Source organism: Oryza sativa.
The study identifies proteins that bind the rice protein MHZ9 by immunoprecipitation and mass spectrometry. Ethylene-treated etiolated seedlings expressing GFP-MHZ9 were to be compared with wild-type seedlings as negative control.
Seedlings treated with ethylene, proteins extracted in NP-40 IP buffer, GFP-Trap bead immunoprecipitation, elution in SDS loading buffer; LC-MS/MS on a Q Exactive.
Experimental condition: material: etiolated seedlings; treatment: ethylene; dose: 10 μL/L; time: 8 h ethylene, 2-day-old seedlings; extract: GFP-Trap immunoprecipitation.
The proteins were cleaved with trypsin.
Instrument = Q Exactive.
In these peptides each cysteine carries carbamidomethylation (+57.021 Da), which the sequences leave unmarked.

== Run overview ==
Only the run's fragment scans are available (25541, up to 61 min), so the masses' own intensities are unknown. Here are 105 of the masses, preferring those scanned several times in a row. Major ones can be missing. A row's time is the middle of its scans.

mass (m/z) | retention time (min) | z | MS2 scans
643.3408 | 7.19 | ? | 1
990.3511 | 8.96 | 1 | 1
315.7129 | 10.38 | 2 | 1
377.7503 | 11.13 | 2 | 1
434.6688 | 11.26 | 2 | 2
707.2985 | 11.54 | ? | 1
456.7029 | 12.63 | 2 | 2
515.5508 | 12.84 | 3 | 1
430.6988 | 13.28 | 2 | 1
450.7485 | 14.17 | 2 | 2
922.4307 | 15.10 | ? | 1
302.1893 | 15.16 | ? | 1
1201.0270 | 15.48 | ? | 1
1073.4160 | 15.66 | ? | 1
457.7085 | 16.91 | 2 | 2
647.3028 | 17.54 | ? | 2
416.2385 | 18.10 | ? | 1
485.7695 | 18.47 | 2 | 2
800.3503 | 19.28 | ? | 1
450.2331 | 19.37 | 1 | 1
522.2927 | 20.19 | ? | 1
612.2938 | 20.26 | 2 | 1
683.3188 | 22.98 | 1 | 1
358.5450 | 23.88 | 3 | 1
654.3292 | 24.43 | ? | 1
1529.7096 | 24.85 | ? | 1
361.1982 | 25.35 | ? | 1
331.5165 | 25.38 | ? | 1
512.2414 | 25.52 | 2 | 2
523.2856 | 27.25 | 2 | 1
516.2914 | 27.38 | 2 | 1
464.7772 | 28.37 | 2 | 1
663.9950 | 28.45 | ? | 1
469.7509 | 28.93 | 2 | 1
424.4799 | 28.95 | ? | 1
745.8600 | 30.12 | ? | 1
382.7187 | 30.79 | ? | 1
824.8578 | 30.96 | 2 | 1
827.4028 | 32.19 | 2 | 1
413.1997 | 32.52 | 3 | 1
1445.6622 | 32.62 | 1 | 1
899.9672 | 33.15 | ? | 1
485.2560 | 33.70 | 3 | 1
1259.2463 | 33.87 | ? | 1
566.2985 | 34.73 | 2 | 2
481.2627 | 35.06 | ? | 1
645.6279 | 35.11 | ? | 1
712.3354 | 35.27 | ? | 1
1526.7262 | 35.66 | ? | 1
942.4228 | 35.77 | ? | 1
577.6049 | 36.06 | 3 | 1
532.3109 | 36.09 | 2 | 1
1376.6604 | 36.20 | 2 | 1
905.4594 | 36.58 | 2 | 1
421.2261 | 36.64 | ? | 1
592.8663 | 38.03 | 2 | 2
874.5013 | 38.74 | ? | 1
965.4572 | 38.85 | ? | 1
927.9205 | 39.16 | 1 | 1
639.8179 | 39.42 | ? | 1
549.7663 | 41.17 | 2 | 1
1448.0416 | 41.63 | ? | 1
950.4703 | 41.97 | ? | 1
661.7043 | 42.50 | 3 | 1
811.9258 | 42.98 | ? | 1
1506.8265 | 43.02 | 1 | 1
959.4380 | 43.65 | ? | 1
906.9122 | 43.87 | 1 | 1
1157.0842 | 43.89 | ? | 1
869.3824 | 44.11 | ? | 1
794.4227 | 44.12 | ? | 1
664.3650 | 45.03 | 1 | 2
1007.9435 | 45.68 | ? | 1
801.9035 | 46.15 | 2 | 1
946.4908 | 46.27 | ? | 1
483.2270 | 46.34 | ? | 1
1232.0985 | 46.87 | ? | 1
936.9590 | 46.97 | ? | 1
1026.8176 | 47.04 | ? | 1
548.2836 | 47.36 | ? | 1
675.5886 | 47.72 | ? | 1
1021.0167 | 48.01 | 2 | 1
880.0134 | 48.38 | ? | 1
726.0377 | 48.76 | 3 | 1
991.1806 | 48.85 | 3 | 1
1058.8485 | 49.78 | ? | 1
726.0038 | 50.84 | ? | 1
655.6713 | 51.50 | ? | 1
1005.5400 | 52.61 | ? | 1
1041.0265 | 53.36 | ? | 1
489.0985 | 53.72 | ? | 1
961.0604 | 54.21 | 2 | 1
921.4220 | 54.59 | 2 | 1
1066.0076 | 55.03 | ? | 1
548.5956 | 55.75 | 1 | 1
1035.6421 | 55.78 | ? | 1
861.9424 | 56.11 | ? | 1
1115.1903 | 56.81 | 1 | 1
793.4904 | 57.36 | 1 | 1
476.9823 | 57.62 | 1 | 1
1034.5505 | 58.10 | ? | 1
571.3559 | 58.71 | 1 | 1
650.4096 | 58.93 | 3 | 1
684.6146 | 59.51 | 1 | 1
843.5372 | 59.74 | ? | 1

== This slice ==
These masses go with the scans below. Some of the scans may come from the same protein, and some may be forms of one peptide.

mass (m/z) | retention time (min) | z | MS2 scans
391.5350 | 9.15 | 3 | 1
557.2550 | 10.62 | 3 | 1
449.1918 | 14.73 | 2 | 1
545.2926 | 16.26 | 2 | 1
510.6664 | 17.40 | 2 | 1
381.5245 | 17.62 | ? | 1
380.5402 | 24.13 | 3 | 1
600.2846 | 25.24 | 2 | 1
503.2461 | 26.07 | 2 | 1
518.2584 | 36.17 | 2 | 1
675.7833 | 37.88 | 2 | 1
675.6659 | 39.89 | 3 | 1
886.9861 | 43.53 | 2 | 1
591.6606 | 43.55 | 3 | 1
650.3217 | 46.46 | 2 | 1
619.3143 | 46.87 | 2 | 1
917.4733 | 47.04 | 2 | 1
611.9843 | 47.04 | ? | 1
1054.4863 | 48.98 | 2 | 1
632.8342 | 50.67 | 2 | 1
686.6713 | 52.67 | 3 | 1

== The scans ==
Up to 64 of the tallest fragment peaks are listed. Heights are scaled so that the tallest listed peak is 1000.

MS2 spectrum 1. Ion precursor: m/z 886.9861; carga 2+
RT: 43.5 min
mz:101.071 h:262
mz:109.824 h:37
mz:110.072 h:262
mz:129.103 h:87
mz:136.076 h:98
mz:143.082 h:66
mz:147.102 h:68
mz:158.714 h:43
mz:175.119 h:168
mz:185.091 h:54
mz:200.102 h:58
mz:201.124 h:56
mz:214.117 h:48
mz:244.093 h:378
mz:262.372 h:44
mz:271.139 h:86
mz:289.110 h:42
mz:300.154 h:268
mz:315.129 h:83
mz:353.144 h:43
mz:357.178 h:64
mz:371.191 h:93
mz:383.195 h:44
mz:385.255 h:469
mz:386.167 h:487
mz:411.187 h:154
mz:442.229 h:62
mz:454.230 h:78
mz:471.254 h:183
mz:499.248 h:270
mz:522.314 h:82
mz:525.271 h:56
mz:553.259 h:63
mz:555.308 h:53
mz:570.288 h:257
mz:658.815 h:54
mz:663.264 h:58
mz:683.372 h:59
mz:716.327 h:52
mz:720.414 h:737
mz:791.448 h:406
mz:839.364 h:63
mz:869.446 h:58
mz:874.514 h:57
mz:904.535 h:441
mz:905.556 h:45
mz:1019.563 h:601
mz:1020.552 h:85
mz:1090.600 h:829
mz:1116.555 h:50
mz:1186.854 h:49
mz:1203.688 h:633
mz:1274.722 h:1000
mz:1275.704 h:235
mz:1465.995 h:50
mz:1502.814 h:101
Ions assigned: immonium Q 101.071; immonium H 110.072; b2 143.082; y1 175.119; int(AQ) 200.102; int(QD) 244.093; b3 271.139; int(DIA) 300.154; int(AQD) 315.129; int(QDI) 357.178; int(ALAD) 371.191; y3 385.255; b4 386.167; a5 471.254; b5 499.248; y4 522.314; b6-NH3 553.259; b6 570.288; b7 683.372; y6 720.414; y7 791.448; y8 904.535; y9 1019.563; y10 1090.600; y11 1203.688; y12 1274.722
Ranked matches:
#1 AAQDIALADLAPTHPIR	0.99

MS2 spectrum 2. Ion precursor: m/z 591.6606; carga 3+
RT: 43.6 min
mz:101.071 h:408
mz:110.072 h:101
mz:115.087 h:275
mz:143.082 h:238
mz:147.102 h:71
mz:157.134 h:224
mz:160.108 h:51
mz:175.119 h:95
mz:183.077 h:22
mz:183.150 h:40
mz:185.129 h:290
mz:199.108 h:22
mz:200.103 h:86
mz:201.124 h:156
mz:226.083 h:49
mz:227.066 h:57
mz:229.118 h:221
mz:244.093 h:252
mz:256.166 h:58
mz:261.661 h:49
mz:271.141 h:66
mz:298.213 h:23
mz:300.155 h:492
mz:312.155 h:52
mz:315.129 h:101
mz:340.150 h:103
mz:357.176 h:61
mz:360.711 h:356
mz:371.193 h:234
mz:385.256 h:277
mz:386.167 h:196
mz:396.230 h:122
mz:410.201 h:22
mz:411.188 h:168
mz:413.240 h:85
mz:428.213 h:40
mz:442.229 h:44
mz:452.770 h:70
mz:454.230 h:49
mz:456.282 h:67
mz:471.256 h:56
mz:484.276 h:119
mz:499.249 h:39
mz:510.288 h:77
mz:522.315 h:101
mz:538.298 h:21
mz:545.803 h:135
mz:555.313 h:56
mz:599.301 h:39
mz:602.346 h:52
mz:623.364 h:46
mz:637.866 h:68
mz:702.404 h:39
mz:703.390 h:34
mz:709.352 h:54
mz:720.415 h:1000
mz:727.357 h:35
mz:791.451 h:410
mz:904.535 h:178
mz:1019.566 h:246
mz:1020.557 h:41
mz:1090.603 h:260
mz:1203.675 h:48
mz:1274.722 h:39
Same neutral mass as scan 1, at another charge and at about the same time. Recurring here: that scan's y4, y6, y7, y8, y9, y10, y11 and y12.
Ions assigned: immonium Q 101.071; immonium H 110.072; a2 115.087; b2 143.082; int(IA-CO) 157.134; y1 175.119; int(IA) 185.129; int(PT) 199.108; int(AQ) 200.103; int(DI-CO) 201.124; int(DI) 229.118; int(QD) 244.093; int(ALA) 256.166; y4++ 261.661; b3 271.141; int(IAL) 298.213; int(DIA) 300.155; int(AQD) 315.129; int(QDI) 357.176; y6++ 360.711; int(ALAD) 371.193; y3 385.256; b4 386.167; y7++ 396.230; int(DIAL) 413.240; int(AQDI) 428.213; y8++ 452.770; a5 471.256; b5 499.249; y9++ 510.288; y4 522.315; y10++ 545.803; y11++ 602.346; y5 623.364; y12++ 637.866; y6-H2O 702.404; y6-NH3 703.390; y6 720.415; y7 791.451; y8 904.535; y9 1019.566; y10 1090.603; y11 1203.675; y12 1274.722
Ranked matches:
#1 AAQDIALADLAPTHPIR	0.99

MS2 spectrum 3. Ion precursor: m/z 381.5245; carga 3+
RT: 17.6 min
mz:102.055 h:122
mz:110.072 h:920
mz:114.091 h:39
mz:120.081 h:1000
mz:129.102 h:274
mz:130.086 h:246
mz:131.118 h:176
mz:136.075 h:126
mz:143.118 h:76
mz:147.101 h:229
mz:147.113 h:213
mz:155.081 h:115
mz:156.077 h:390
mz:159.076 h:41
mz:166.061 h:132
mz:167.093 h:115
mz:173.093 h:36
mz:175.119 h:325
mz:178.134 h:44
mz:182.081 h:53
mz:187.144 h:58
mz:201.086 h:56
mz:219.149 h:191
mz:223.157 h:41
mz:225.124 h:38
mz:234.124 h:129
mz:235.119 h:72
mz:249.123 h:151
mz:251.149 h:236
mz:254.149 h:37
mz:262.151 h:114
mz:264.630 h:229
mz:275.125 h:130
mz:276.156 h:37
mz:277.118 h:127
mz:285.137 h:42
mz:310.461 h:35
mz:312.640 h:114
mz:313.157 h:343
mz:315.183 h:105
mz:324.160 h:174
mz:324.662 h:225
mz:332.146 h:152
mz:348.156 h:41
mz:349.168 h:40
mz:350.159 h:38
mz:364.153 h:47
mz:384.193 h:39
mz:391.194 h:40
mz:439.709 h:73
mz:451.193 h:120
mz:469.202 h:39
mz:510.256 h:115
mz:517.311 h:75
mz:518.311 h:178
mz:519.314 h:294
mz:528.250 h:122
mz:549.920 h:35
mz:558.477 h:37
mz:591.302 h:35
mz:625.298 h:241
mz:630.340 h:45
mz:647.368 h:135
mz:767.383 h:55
Ions assigned: immonium E 102.055; immonium H 110.072; immonium F 120.081; y1 175.119; a2 219.149; y2 262.151; y4++ 264.630; y5++ 313.157; int(FEA) 348.156; y7++ 384.193; y3 391.194; y8-H2O++ 439.709; int(PHES) 451.193; y4 528.250; y5 625.298; y7 767.383
Ranked matches:
#1 VFEAAPHESR	0.99

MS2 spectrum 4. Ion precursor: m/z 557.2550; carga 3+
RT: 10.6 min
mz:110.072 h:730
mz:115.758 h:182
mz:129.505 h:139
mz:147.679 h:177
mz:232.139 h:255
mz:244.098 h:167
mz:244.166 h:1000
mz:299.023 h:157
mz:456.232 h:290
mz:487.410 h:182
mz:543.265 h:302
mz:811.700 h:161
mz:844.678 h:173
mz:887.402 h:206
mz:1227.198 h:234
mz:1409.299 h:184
Ions assigned: immonium H 110.072; y2 232.139; y4 456.232; y5 543.265; y8 887.402
Ranked matches:
#1 SSHQELTTDQSSHGR	0.90

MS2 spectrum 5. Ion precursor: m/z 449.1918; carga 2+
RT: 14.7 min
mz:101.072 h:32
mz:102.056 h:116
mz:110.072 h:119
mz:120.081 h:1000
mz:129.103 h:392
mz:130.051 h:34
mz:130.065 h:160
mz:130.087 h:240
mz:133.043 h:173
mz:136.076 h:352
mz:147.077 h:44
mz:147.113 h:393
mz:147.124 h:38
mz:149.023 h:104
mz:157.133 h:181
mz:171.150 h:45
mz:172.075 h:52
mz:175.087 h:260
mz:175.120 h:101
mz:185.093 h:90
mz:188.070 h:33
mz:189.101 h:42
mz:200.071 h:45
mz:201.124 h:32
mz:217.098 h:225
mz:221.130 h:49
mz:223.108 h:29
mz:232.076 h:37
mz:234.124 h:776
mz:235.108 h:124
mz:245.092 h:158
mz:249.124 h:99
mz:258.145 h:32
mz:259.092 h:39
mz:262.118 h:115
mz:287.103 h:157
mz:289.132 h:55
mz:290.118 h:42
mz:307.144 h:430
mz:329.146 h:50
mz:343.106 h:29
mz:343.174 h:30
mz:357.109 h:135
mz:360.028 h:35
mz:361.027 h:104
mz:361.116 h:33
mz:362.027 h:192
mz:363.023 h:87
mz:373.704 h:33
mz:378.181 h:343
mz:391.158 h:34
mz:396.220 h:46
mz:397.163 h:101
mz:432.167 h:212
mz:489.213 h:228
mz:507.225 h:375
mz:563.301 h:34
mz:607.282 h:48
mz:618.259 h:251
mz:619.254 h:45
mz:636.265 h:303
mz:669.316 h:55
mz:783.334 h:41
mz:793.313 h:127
Ions assigned: immonium E 102.056; immonium F 120.081; y1-H2O 129.103; y1-NH3 130.087; immonium C(cam) 133.043; y1 147.113; int(AC) 232.076; a2 234.124; b2-NH3 245.092; int(EE) 259.092; b2 262.118; y2-H2O 289.132; y2-NH3 290.118; y2 307.144; int(EAC-H2O) 343.106; int(EAC) 361.116; y3 378.181; b3 391.158; y4-H2O 489.213; y4 507.225; y5-H2O 618.259; y5 636.265; y6 783.334
Ranked matches:
#1 NFEEACK	0.99

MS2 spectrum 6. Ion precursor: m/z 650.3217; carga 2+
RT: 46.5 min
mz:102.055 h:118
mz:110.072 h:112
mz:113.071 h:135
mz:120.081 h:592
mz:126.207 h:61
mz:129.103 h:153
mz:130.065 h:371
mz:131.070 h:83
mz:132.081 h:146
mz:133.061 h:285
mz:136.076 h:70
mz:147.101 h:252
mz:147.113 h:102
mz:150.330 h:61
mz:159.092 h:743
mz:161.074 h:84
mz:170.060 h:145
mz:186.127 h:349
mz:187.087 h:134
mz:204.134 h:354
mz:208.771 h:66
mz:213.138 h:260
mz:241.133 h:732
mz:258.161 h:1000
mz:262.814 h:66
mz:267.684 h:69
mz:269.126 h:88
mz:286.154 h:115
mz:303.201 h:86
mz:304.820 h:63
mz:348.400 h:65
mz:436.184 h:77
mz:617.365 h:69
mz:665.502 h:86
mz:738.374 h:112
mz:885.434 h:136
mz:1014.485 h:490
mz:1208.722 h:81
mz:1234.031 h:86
Ions assigned: immonium E 102.055; immonium F 120.081; y1-H2O 129.103; y1 147.113; immonium W 159.092; y2 204.134; a2 258.161; b2 286.154; y3 303.201; int(FSSN) 436.184; y7 738.374; y8 885.434; y9 1014.485
Ranked matches:
#1 WVEFSSNFVGK	0.99

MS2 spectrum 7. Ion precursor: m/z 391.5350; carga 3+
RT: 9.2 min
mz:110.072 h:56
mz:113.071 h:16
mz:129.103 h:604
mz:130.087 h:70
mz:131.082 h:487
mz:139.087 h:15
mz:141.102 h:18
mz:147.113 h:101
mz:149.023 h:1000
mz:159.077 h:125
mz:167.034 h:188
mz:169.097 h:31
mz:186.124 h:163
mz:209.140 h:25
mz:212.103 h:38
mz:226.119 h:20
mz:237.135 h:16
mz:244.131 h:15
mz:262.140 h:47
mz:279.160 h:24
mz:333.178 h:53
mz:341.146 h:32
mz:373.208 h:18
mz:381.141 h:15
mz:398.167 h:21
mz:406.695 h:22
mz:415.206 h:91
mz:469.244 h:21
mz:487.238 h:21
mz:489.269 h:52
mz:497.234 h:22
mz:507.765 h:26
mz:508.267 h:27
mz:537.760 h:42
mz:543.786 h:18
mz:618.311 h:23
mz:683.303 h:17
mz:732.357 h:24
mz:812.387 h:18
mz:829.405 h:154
Ions assigned: y1-H2O 129.103; y1-NH3 130.087; a2 131.082; y1 147.113; b2 159.077; y2-H2O 244.131; y2 262.140; y3 333.178; int(PNE) 341.146; int(PNEG) 398.167; y8-NH3++ 406.695; y8++ 415.206; int(KPNE) 469.244; y5 489.269; int(PNEGV) 497.234; y10++ 507.765; y10++ iso1 508.267; y6 618.311; y7 732.357; y8-NH3 812.387; y8 829.405
Ranked matches:
#1 SAGKPNEGVADK	0.99

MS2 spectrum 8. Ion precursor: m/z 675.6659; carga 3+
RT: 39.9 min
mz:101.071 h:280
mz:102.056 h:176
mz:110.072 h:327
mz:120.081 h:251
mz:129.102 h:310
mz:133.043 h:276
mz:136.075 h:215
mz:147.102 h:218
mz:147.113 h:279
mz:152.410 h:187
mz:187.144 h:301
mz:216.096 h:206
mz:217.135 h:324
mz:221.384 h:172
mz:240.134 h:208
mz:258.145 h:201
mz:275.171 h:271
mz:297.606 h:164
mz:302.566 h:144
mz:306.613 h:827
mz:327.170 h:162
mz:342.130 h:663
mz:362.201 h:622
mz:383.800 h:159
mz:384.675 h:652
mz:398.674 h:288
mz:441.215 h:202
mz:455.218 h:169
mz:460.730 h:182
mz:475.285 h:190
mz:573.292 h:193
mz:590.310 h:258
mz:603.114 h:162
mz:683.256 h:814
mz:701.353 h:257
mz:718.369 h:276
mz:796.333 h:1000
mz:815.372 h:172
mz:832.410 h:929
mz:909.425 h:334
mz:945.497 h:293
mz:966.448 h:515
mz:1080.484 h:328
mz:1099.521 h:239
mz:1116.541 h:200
Ions assigned: immonium Q 101.071; immonium E 102.056; immonium H 110.072; y1-H2O 129.102; a1 133.043; y1 147.113; int(SQ) 216.096; y2-NH3 258.145; y2 275.171; b5-H2O++ 297.606; b5++ 306.613; b6++ 342.130; y3 362.201; b7++ 398.674; b8++ 455.218; y4 475.285; y5-NH3 573.292; y5 590.310; b6 683.256; y6-NH3 701.353; y6 718.369; b7 796.333; y7 832.410; b8 909.425; y8 945.497; b9 966.448; b10 1080.484; y10-NH3 1099.521
Ranked matches:
#1 CGEQHALLGNLNQDLSQK	0.99

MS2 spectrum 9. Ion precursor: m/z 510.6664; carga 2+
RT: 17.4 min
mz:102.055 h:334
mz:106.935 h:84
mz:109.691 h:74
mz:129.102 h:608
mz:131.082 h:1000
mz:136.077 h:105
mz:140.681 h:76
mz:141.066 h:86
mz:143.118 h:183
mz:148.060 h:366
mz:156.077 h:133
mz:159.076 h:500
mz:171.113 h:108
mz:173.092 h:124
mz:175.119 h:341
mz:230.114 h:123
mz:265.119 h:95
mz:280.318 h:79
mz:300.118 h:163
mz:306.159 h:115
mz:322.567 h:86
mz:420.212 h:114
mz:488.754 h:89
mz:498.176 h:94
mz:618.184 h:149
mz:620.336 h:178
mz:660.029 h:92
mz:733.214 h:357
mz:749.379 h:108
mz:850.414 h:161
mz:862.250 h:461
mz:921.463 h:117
Ions assigned: no ion series assigned
Ranked matches: unknown

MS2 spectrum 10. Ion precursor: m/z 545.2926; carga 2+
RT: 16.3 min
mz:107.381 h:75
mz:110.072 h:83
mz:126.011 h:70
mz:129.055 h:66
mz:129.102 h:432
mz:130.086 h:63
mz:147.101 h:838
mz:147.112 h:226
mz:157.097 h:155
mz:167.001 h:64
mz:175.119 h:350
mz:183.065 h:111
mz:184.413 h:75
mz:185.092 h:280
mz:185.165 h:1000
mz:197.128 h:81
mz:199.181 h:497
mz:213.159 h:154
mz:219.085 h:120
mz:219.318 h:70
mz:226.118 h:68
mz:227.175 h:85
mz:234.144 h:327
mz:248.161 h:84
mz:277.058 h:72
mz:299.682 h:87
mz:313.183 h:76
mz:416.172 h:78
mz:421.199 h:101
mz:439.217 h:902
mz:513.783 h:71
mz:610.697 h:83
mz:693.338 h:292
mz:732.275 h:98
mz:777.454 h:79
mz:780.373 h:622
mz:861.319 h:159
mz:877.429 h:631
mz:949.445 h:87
Ions assigned: y1-H2O 129.102; y1-NH3 130.086; y1 147.112; int(PS-CO) 157.097; int(PS) 185.092; a2 185.165; int(VP) 197.128; b2 213.159; y2 234.144; y9++ 439.217; y7 693.338; y8 780.373; y9 877.429
Ranked matches:
#1 LVPSSTAAESK	0.99

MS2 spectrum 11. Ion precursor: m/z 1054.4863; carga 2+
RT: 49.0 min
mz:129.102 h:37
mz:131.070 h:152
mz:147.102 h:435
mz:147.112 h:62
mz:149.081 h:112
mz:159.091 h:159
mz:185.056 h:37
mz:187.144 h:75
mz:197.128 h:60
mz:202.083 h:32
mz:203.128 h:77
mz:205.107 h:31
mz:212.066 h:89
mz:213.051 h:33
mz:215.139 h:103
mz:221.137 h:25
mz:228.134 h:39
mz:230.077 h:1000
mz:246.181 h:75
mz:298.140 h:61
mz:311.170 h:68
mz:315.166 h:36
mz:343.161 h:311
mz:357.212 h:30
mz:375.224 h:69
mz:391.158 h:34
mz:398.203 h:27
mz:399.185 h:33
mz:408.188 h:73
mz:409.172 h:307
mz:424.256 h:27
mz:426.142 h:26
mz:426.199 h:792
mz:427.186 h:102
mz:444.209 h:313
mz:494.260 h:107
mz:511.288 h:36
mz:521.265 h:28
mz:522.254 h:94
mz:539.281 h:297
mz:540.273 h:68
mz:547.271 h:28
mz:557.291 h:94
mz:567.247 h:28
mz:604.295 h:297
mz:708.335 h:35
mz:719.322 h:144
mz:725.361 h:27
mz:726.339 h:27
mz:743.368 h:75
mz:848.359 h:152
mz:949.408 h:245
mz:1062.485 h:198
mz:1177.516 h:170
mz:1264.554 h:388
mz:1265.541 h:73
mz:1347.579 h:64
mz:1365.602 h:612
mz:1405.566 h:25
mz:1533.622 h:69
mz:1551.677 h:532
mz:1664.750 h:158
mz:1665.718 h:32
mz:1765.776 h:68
Ions assigned: y1-H2O 129.102; y1 147.112; immonium W 159.091; int(LT-CO) 187.144; int(LT-H2O) 197.128; a2 202.083; b2-H2O 212.066; b2-NH3 213.051; int(LT) 215.139; int(NL) 228.134; b2 230.077; y2 246.181; a3 315.166; b3 343.161; y3-H2O 357.212; y3 375.224; b4-H2O 426.199; b4-NH3 427.186; b4 444.209; b5-H2O 539.281; b5-NH3 540.273; y5 547.271; b5 557.291; y6 604.295; y7 719.322; b6-H2O 725.361; b6-NH3 726.339; b6 743.368; y8 848.359; y9 949.408; y10 1062.485; y11 1177.516; y12 1264.554; y13-H2O 1347.579; y13 1365.602; y14 1551.677; y15 1664.750
Ranked matches:
#1 DNLTLWTSDLTEDGGDEVK	0.99

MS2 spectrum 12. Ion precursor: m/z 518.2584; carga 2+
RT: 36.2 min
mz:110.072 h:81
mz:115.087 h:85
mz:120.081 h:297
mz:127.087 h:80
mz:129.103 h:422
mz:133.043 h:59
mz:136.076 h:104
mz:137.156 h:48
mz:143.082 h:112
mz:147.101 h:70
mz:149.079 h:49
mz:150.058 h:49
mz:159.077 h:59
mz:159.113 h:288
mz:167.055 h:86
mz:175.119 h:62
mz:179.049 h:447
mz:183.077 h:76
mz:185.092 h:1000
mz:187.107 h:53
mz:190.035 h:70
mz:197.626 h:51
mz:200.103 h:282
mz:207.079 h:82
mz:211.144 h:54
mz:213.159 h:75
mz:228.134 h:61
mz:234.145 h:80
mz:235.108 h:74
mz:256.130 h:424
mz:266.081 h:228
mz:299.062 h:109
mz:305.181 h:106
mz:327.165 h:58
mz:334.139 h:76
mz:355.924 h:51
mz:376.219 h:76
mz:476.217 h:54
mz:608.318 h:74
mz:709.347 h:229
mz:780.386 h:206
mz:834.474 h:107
Ions assigned: int(AA-CO) 115.087; immonium F 120.081; y1-H2O 129.103; int(AA) 143.082; int(AS) 159.077; b2 185.092; a3 228.134; y2 234.145; b3 256.130; y3 305.181; b4 327.165; int(ADF) 334.139; y4 376.219; y7 709.347; y8 780.386
Ranked matches:
#1 [Acetyl]-AAAAADFAASK	0.99

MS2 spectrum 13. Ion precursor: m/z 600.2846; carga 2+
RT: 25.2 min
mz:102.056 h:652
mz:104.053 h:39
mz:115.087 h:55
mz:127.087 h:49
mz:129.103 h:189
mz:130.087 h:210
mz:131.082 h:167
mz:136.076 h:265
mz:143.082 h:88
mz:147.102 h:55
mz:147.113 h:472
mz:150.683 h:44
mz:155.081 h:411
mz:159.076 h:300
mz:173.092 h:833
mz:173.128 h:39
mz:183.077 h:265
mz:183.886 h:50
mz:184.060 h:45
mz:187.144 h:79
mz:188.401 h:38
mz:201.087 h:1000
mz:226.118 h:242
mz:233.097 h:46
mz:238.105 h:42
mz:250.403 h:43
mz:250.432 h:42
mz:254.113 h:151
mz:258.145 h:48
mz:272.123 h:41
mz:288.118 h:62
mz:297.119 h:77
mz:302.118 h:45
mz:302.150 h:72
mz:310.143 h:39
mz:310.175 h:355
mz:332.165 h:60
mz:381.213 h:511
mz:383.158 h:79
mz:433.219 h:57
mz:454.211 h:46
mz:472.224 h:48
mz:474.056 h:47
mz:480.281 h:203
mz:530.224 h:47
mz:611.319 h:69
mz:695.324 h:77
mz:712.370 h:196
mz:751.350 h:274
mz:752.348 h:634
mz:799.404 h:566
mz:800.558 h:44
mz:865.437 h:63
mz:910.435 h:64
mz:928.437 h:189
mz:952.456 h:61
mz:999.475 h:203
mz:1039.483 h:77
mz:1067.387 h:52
Ions assigned: a1 102.056; immonium M 104.053; int(AA-CO) 115.087; y1-H2O 129.103; y1-NH3 130.087; immonium Y 136.076; int(AA) 143.082; y1 147.113; a2 173.092; b2-H2O 183.077; b2 201.087; int(TM) 233.097; b3-H2O 254.113; b3 272.123; int(AES) 288.118; y2 310.175; int(TMV) 332.165; y3 381.213; b4-H2O 383.158; y4 480.281; y5 611.319; y6 712.370; y7 799.404; y8-H2O 910.435; y8 928.437; y9 999.475
Ranked matches:
#1 EAAESTMVAYK	0.99

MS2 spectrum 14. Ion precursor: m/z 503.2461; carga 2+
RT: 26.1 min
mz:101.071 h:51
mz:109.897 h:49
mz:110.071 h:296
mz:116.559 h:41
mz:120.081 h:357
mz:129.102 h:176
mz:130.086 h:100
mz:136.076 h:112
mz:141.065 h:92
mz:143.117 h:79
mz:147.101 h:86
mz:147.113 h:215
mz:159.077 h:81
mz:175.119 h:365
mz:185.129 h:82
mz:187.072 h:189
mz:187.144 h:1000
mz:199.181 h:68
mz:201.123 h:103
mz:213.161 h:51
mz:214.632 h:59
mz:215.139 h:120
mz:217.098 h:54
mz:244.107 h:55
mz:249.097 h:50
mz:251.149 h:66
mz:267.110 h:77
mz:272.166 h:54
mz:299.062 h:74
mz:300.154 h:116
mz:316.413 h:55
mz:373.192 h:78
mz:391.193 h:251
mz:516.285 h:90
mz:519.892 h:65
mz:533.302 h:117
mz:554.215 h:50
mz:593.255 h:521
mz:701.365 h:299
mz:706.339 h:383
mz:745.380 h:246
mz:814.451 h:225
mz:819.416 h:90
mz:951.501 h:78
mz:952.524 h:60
Ions assigned: a2 159.077; y1 175.119; b2 187.072; a3 272.166; b3 300.154; y3 391.193; y5 593.255; y6 706.339; y7 819.416
Ranked matches:
#1 ADLLSDSER	0.98

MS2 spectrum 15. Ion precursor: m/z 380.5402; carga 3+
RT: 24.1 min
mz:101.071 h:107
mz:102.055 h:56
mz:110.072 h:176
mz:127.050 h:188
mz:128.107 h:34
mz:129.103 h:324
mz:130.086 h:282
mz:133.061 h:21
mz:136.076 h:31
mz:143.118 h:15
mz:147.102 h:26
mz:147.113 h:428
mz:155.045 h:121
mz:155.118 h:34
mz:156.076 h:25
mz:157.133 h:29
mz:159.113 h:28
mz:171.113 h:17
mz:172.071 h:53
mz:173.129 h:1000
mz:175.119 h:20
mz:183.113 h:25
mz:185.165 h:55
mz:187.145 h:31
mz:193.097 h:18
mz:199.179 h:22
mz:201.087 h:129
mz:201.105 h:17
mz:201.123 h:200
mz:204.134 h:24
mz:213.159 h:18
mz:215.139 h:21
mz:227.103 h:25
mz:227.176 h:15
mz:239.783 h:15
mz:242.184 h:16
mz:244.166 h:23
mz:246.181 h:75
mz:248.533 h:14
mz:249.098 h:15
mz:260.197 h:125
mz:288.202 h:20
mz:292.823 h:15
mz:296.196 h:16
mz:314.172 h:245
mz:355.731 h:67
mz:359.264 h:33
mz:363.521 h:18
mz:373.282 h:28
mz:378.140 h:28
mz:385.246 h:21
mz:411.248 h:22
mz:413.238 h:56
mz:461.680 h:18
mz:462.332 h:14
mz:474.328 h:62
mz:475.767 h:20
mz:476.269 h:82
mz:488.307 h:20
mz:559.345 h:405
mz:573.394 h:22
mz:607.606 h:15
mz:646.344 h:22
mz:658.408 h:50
Ions assigned: immonium E 102.055; immonium H 110.072; y1-H2O 129.103; y1-NH3 130.086; y1 147.113; b2-NH3 155.045; b2 172.071; y3++ 187.145; y2-H2O 242.184; y2 260.197; y6++ 355.731; y3 373.282; y7-H2O++ 411.248; y4 474.328; y8-H2O++ 475.767; y5 573.394
Ranked matches:
#1 GNEEHVTLIK	0.99

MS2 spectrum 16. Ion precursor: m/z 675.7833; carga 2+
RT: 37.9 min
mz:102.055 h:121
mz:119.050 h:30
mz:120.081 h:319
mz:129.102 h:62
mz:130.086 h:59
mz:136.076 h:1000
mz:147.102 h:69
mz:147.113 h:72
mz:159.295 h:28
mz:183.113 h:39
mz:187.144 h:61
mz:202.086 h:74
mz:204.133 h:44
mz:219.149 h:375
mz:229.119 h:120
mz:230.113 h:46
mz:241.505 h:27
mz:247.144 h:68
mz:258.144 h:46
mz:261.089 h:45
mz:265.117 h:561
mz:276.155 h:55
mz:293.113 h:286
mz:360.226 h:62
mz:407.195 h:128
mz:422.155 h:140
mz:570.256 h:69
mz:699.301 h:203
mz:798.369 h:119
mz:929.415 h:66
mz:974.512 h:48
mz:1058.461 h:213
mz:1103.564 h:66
Ions assigned: immonium E 102.055; y1-H2O 129.102; y1-NH3 130.086; immonium Y 136.076; y1 147.113; int(VE) 229.119; y2-H2O 258.144; int(EM) 261.089; a2 265.117; y2 276.155; b2 293.113; y3 407.195; b3 422.155; y4 570.256; y5 699.301; y6 798.369; y7 929.415; y8 1058.461
Ranked matches:
#1 YEEMVEYMEK	0.98

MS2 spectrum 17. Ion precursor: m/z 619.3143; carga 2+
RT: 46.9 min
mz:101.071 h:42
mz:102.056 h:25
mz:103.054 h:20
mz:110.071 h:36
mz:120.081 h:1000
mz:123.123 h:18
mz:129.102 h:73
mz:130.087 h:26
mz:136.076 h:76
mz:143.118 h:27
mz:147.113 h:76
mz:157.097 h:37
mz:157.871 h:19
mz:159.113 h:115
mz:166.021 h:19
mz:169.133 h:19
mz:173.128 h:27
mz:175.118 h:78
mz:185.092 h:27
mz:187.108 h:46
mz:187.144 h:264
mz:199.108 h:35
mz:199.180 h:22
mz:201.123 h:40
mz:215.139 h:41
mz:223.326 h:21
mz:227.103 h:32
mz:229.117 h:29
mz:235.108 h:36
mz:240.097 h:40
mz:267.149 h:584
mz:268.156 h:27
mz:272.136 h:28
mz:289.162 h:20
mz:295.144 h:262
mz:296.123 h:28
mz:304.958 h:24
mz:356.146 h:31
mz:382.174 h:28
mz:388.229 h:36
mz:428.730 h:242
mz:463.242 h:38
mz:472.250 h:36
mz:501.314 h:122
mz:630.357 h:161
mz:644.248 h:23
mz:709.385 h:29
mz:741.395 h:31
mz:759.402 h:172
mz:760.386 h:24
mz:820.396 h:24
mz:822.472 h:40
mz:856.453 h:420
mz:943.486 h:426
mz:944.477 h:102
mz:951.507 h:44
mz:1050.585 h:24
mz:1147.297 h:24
Ions assigned: immonium E 102.056; immonium F 120.081; int(SP-CO) 157.097; y1 175.118; int(SP) 185.092; int(PE-CO) 199.108; int(PE) 227.103; int(FS) 235.108; a2 267.149; y2-NH3 272.136; y2 289.162; b2 295.144; int(PEE) 356.146; b3 382.174; y3 388.229; y7++ 428.730; y8-H2O++ 463.242; y8++ 472.250; y4 501.314; y5 630.357; y6-H2O 741.395; y6 759.402; y7 856.453; y8 943.486
Ranked matches:
#1 FFSPEELVNR	0.99

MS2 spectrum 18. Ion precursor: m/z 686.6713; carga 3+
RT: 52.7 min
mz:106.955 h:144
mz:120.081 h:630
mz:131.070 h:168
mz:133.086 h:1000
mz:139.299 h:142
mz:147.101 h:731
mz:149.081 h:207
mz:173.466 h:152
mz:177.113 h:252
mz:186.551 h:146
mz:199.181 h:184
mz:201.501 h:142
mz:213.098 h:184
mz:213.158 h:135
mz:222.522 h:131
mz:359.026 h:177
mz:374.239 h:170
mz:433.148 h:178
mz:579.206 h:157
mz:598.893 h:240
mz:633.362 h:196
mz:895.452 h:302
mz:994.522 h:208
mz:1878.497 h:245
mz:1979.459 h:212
Ions assigned: immonium F 120.081; y3 374.239; b3 433.148; y6 633.362; y8 895.452; y9 994.522
Ranked matches:
#1 WMDYIQNIVDFGTTVQK	0.90

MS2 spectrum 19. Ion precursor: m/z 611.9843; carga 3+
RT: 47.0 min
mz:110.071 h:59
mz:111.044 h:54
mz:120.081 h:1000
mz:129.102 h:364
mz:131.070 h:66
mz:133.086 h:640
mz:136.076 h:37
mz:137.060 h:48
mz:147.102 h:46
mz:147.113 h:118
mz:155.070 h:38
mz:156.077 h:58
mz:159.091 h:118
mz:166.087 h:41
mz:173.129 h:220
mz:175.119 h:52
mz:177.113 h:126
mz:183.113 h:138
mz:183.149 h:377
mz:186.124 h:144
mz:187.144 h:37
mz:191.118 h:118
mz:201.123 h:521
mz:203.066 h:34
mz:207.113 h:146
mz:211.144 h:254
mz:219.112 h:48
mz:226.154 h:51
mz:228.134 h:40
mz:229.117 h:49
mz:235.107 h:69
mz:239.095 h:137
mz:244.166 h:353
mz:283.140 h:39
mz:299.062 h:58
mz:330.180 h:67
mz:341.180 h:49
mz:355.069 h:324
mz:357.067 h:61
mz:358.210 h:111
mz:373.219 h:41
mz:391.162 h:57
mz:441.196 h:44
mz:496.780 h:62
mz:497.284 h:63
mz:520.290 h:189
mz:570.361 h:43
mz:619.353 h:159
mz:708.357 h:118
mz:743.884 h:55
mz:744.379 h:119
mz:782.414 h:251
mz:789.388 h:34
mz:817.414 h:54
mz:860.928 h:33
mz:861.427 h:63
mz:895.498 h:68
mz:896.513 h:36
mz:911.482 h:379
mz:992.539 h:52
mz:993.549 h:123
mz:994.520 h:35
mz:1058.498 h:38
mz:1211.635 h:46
Ions assigned: immonium F 120.081; y1-H2O 129.102; y1 147.113; a2 173.129; b2-H2O 183.113; int(GK) 186.124; int(FA-CO) 191.118; b2 201.123; int(SF-CO) 207.113; int(FA) 219.112; y2-H2O 226.154; int(LN) 228.134; int(SF) 235.107; y2 244.166; b3-H2O 330.180; y3-NH3 341.180; y3 358.210; int(AGFD) 391.162; int(PEDV) 441.196; y9++ 520.290; y5 570.361; y13++ 708.357; y14++ 743.884; y15++ 817.414; y16++ 860.928; y16++ iso1 861.427; y8 911.482; y11 1211.635
Ranked matches:
#1 ISFAGFDGKPEDVLNPK	0.99

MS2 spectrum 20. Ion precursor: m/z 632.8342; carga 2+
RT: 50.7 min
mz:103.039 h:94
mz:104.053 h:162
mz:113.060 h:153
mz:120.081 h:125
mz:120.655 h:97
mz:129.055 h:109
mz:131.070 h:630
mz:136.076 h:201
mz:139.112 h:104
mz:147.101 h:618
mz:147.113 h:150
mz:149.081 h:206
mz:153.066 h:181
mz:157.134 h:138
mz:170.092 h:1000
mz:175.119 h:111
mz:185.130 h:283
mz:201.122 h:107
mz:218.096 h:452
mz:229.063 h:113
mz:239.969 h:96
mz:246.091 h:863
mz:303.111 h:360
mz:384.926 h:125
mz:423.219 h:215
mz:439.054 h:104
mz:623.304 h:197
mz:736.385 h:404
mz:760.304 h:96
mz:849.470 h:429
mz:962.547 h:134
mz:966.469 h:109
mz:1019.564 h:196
Ions assigned: immonium M 104.053; immonium F 120.081; y1 147.113; int(LA-CO) 157.134; int(LA) 185.130; a2 218.096; b2-NH3 229.063; b2 246.091; b3 303.111; y3 423.219; y5 623.304; y6 736.385; y7 849.470; y8 962.547; y9 1019.564
Ranked matches:
#1 NMGLLLAEFEK	0.99

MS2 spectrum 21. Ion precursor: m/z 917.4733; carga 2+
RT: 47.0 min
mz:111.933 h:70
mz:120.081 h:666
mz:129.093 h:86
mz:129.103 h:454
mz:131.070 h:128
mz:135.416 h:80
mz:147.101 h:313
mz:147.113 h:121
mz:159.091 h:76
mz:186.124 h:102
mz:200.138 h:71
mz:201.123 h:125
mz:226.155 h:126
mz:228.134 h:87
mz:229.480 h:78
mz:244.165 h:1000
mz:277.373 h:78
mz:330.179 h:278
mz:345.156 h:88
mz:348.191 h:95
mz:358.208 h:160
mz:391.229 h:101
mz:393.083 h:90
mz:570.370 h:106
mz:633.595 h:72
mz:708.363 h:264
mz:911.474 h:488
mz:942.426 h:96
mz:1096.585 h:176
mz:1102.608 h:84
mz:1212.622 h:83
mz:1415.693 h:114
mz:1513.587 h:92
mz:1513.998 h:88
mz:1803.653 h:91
The same neutral mass as scan 19, at another charge and at about the same time. The peaks in common include scan 19's b2, y1, y2, y3, y8 and y13++.
Ions assigned: immonium F 120.081; y1-H2O 129.103; y1 147.113; int(GK) 186.124; int(LN-CO) 200.138; b2 201.123; y2-H2O 226.155; int(LN) 228.134; y2 244.165; b3-H2O 330.179; b3 348.191; y3 358.208; y13++ 708.363; y8 911.474
Ranked matches:
#1 ISFAGFDGKPEDVLNPK	0.99

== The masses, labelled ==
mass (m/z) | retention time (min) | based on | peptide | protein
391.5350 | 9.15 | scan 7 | SAGKPNEGVADK | Methionyl-tRNA synthetase-like protein (A0A0N7KDZ3)
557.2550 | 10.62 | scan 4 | SSHQELTTDQSSHGR | Os01g0867800 protein (Q0JHE8)
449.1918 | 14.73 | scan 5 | NFEEACK | S-formylglutathione hydrolase (A0A0P0VCK9)
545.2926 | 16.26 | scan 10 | LVPSSTAAESK | GF14C
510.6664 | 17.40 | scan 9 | unassigned | -
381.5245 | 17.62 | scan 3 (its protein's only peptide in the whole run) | VFEAAPHESR | Serine/threonine-protein phosphatase (Q6ERK6) (rests on one peptide)
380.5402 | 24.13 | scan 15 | GNEEHVTLIK | GF14C
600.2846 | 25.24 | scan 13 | EAAESTMVAYK | GF14C
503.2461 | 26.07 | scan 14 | ADLLSDSER | ATP synthase (A3A2T4)
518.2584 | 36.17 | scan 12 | [Acetyl]-AAAAADFAASK | Methionyl-tRNA synthetase-like protein (A0A0N7KDZ3)
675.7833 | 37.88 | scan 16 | YEEMVEYMEK | GF14C
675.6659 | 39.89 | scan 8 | CGEQHALLGNLNQDLSQK | Methionyl-tRNA synthetase-like protein (A0A0N7KDZ3)
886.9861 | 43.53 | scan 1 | AAQDIALADLAPTHPIR | GF14C (or a close relative)
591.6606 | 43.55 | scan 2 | AAQDIALADLAPTHPIR | GF14C (or a close relative)
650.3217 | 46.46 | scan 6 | WVEFSSNFVGK | Methionyl-tRNA synthetase-like protein (A0A0N7KDZ3)
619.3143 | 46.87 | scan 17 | FFSPEELVNR | Methionyl-tRNA synthetase-like protein (A0A0N7KDZ3)
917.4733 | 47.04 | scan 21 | ISFAGFDGKPEDVLNPK | Methionyl-tRNA synthetase-like protein (A0A0N7KDZ3)
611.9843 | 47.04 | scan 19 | ISFAGFDGKPEDVLNPK | Methionyl-tRNA synthetase-like protein (A0A0N7KDZ3)
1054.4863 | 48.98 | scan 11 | DNLTLWTSDLTEDGGDEVK | GF14C
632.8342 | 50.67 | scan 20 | NMGLLLAEFEK | ATP synthase (A3A2T4)
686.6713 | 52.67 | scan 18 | WMDYIQNIVDFGTTVQK | Methionyl-tRNA synthetase-like protein (A0A0N7KDZ3)

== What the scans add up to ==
- Scans 1, 2, 10, 11, 13, 15 and 16: 6 peptides of 14-3-3-like protein GF14-C (GF14C, Q6ZKC0). These scans cover residues 19-28, 75-84, 109-119, 144-171 and 227-245 of its 256 residues. 1 of the peptides could also come from a close relative.
- Scans 6, 7, 8, 12, 17, 18, 19 and 21: 7 peptides of Methionyl-tRNA synthetase-like protein (Os01g0821800, A0A0N7KDZ3). These scans cover residues 2-12, 58-86, 128-144, 224-235, 293-302 and 350-366 of its 409 residues.
- Scans 14 and 20: 2 peptides of ATP synthase (Os02g0131300, A3A2T4). These scans cover residues 94-102 and 165-175 of its 240 residues.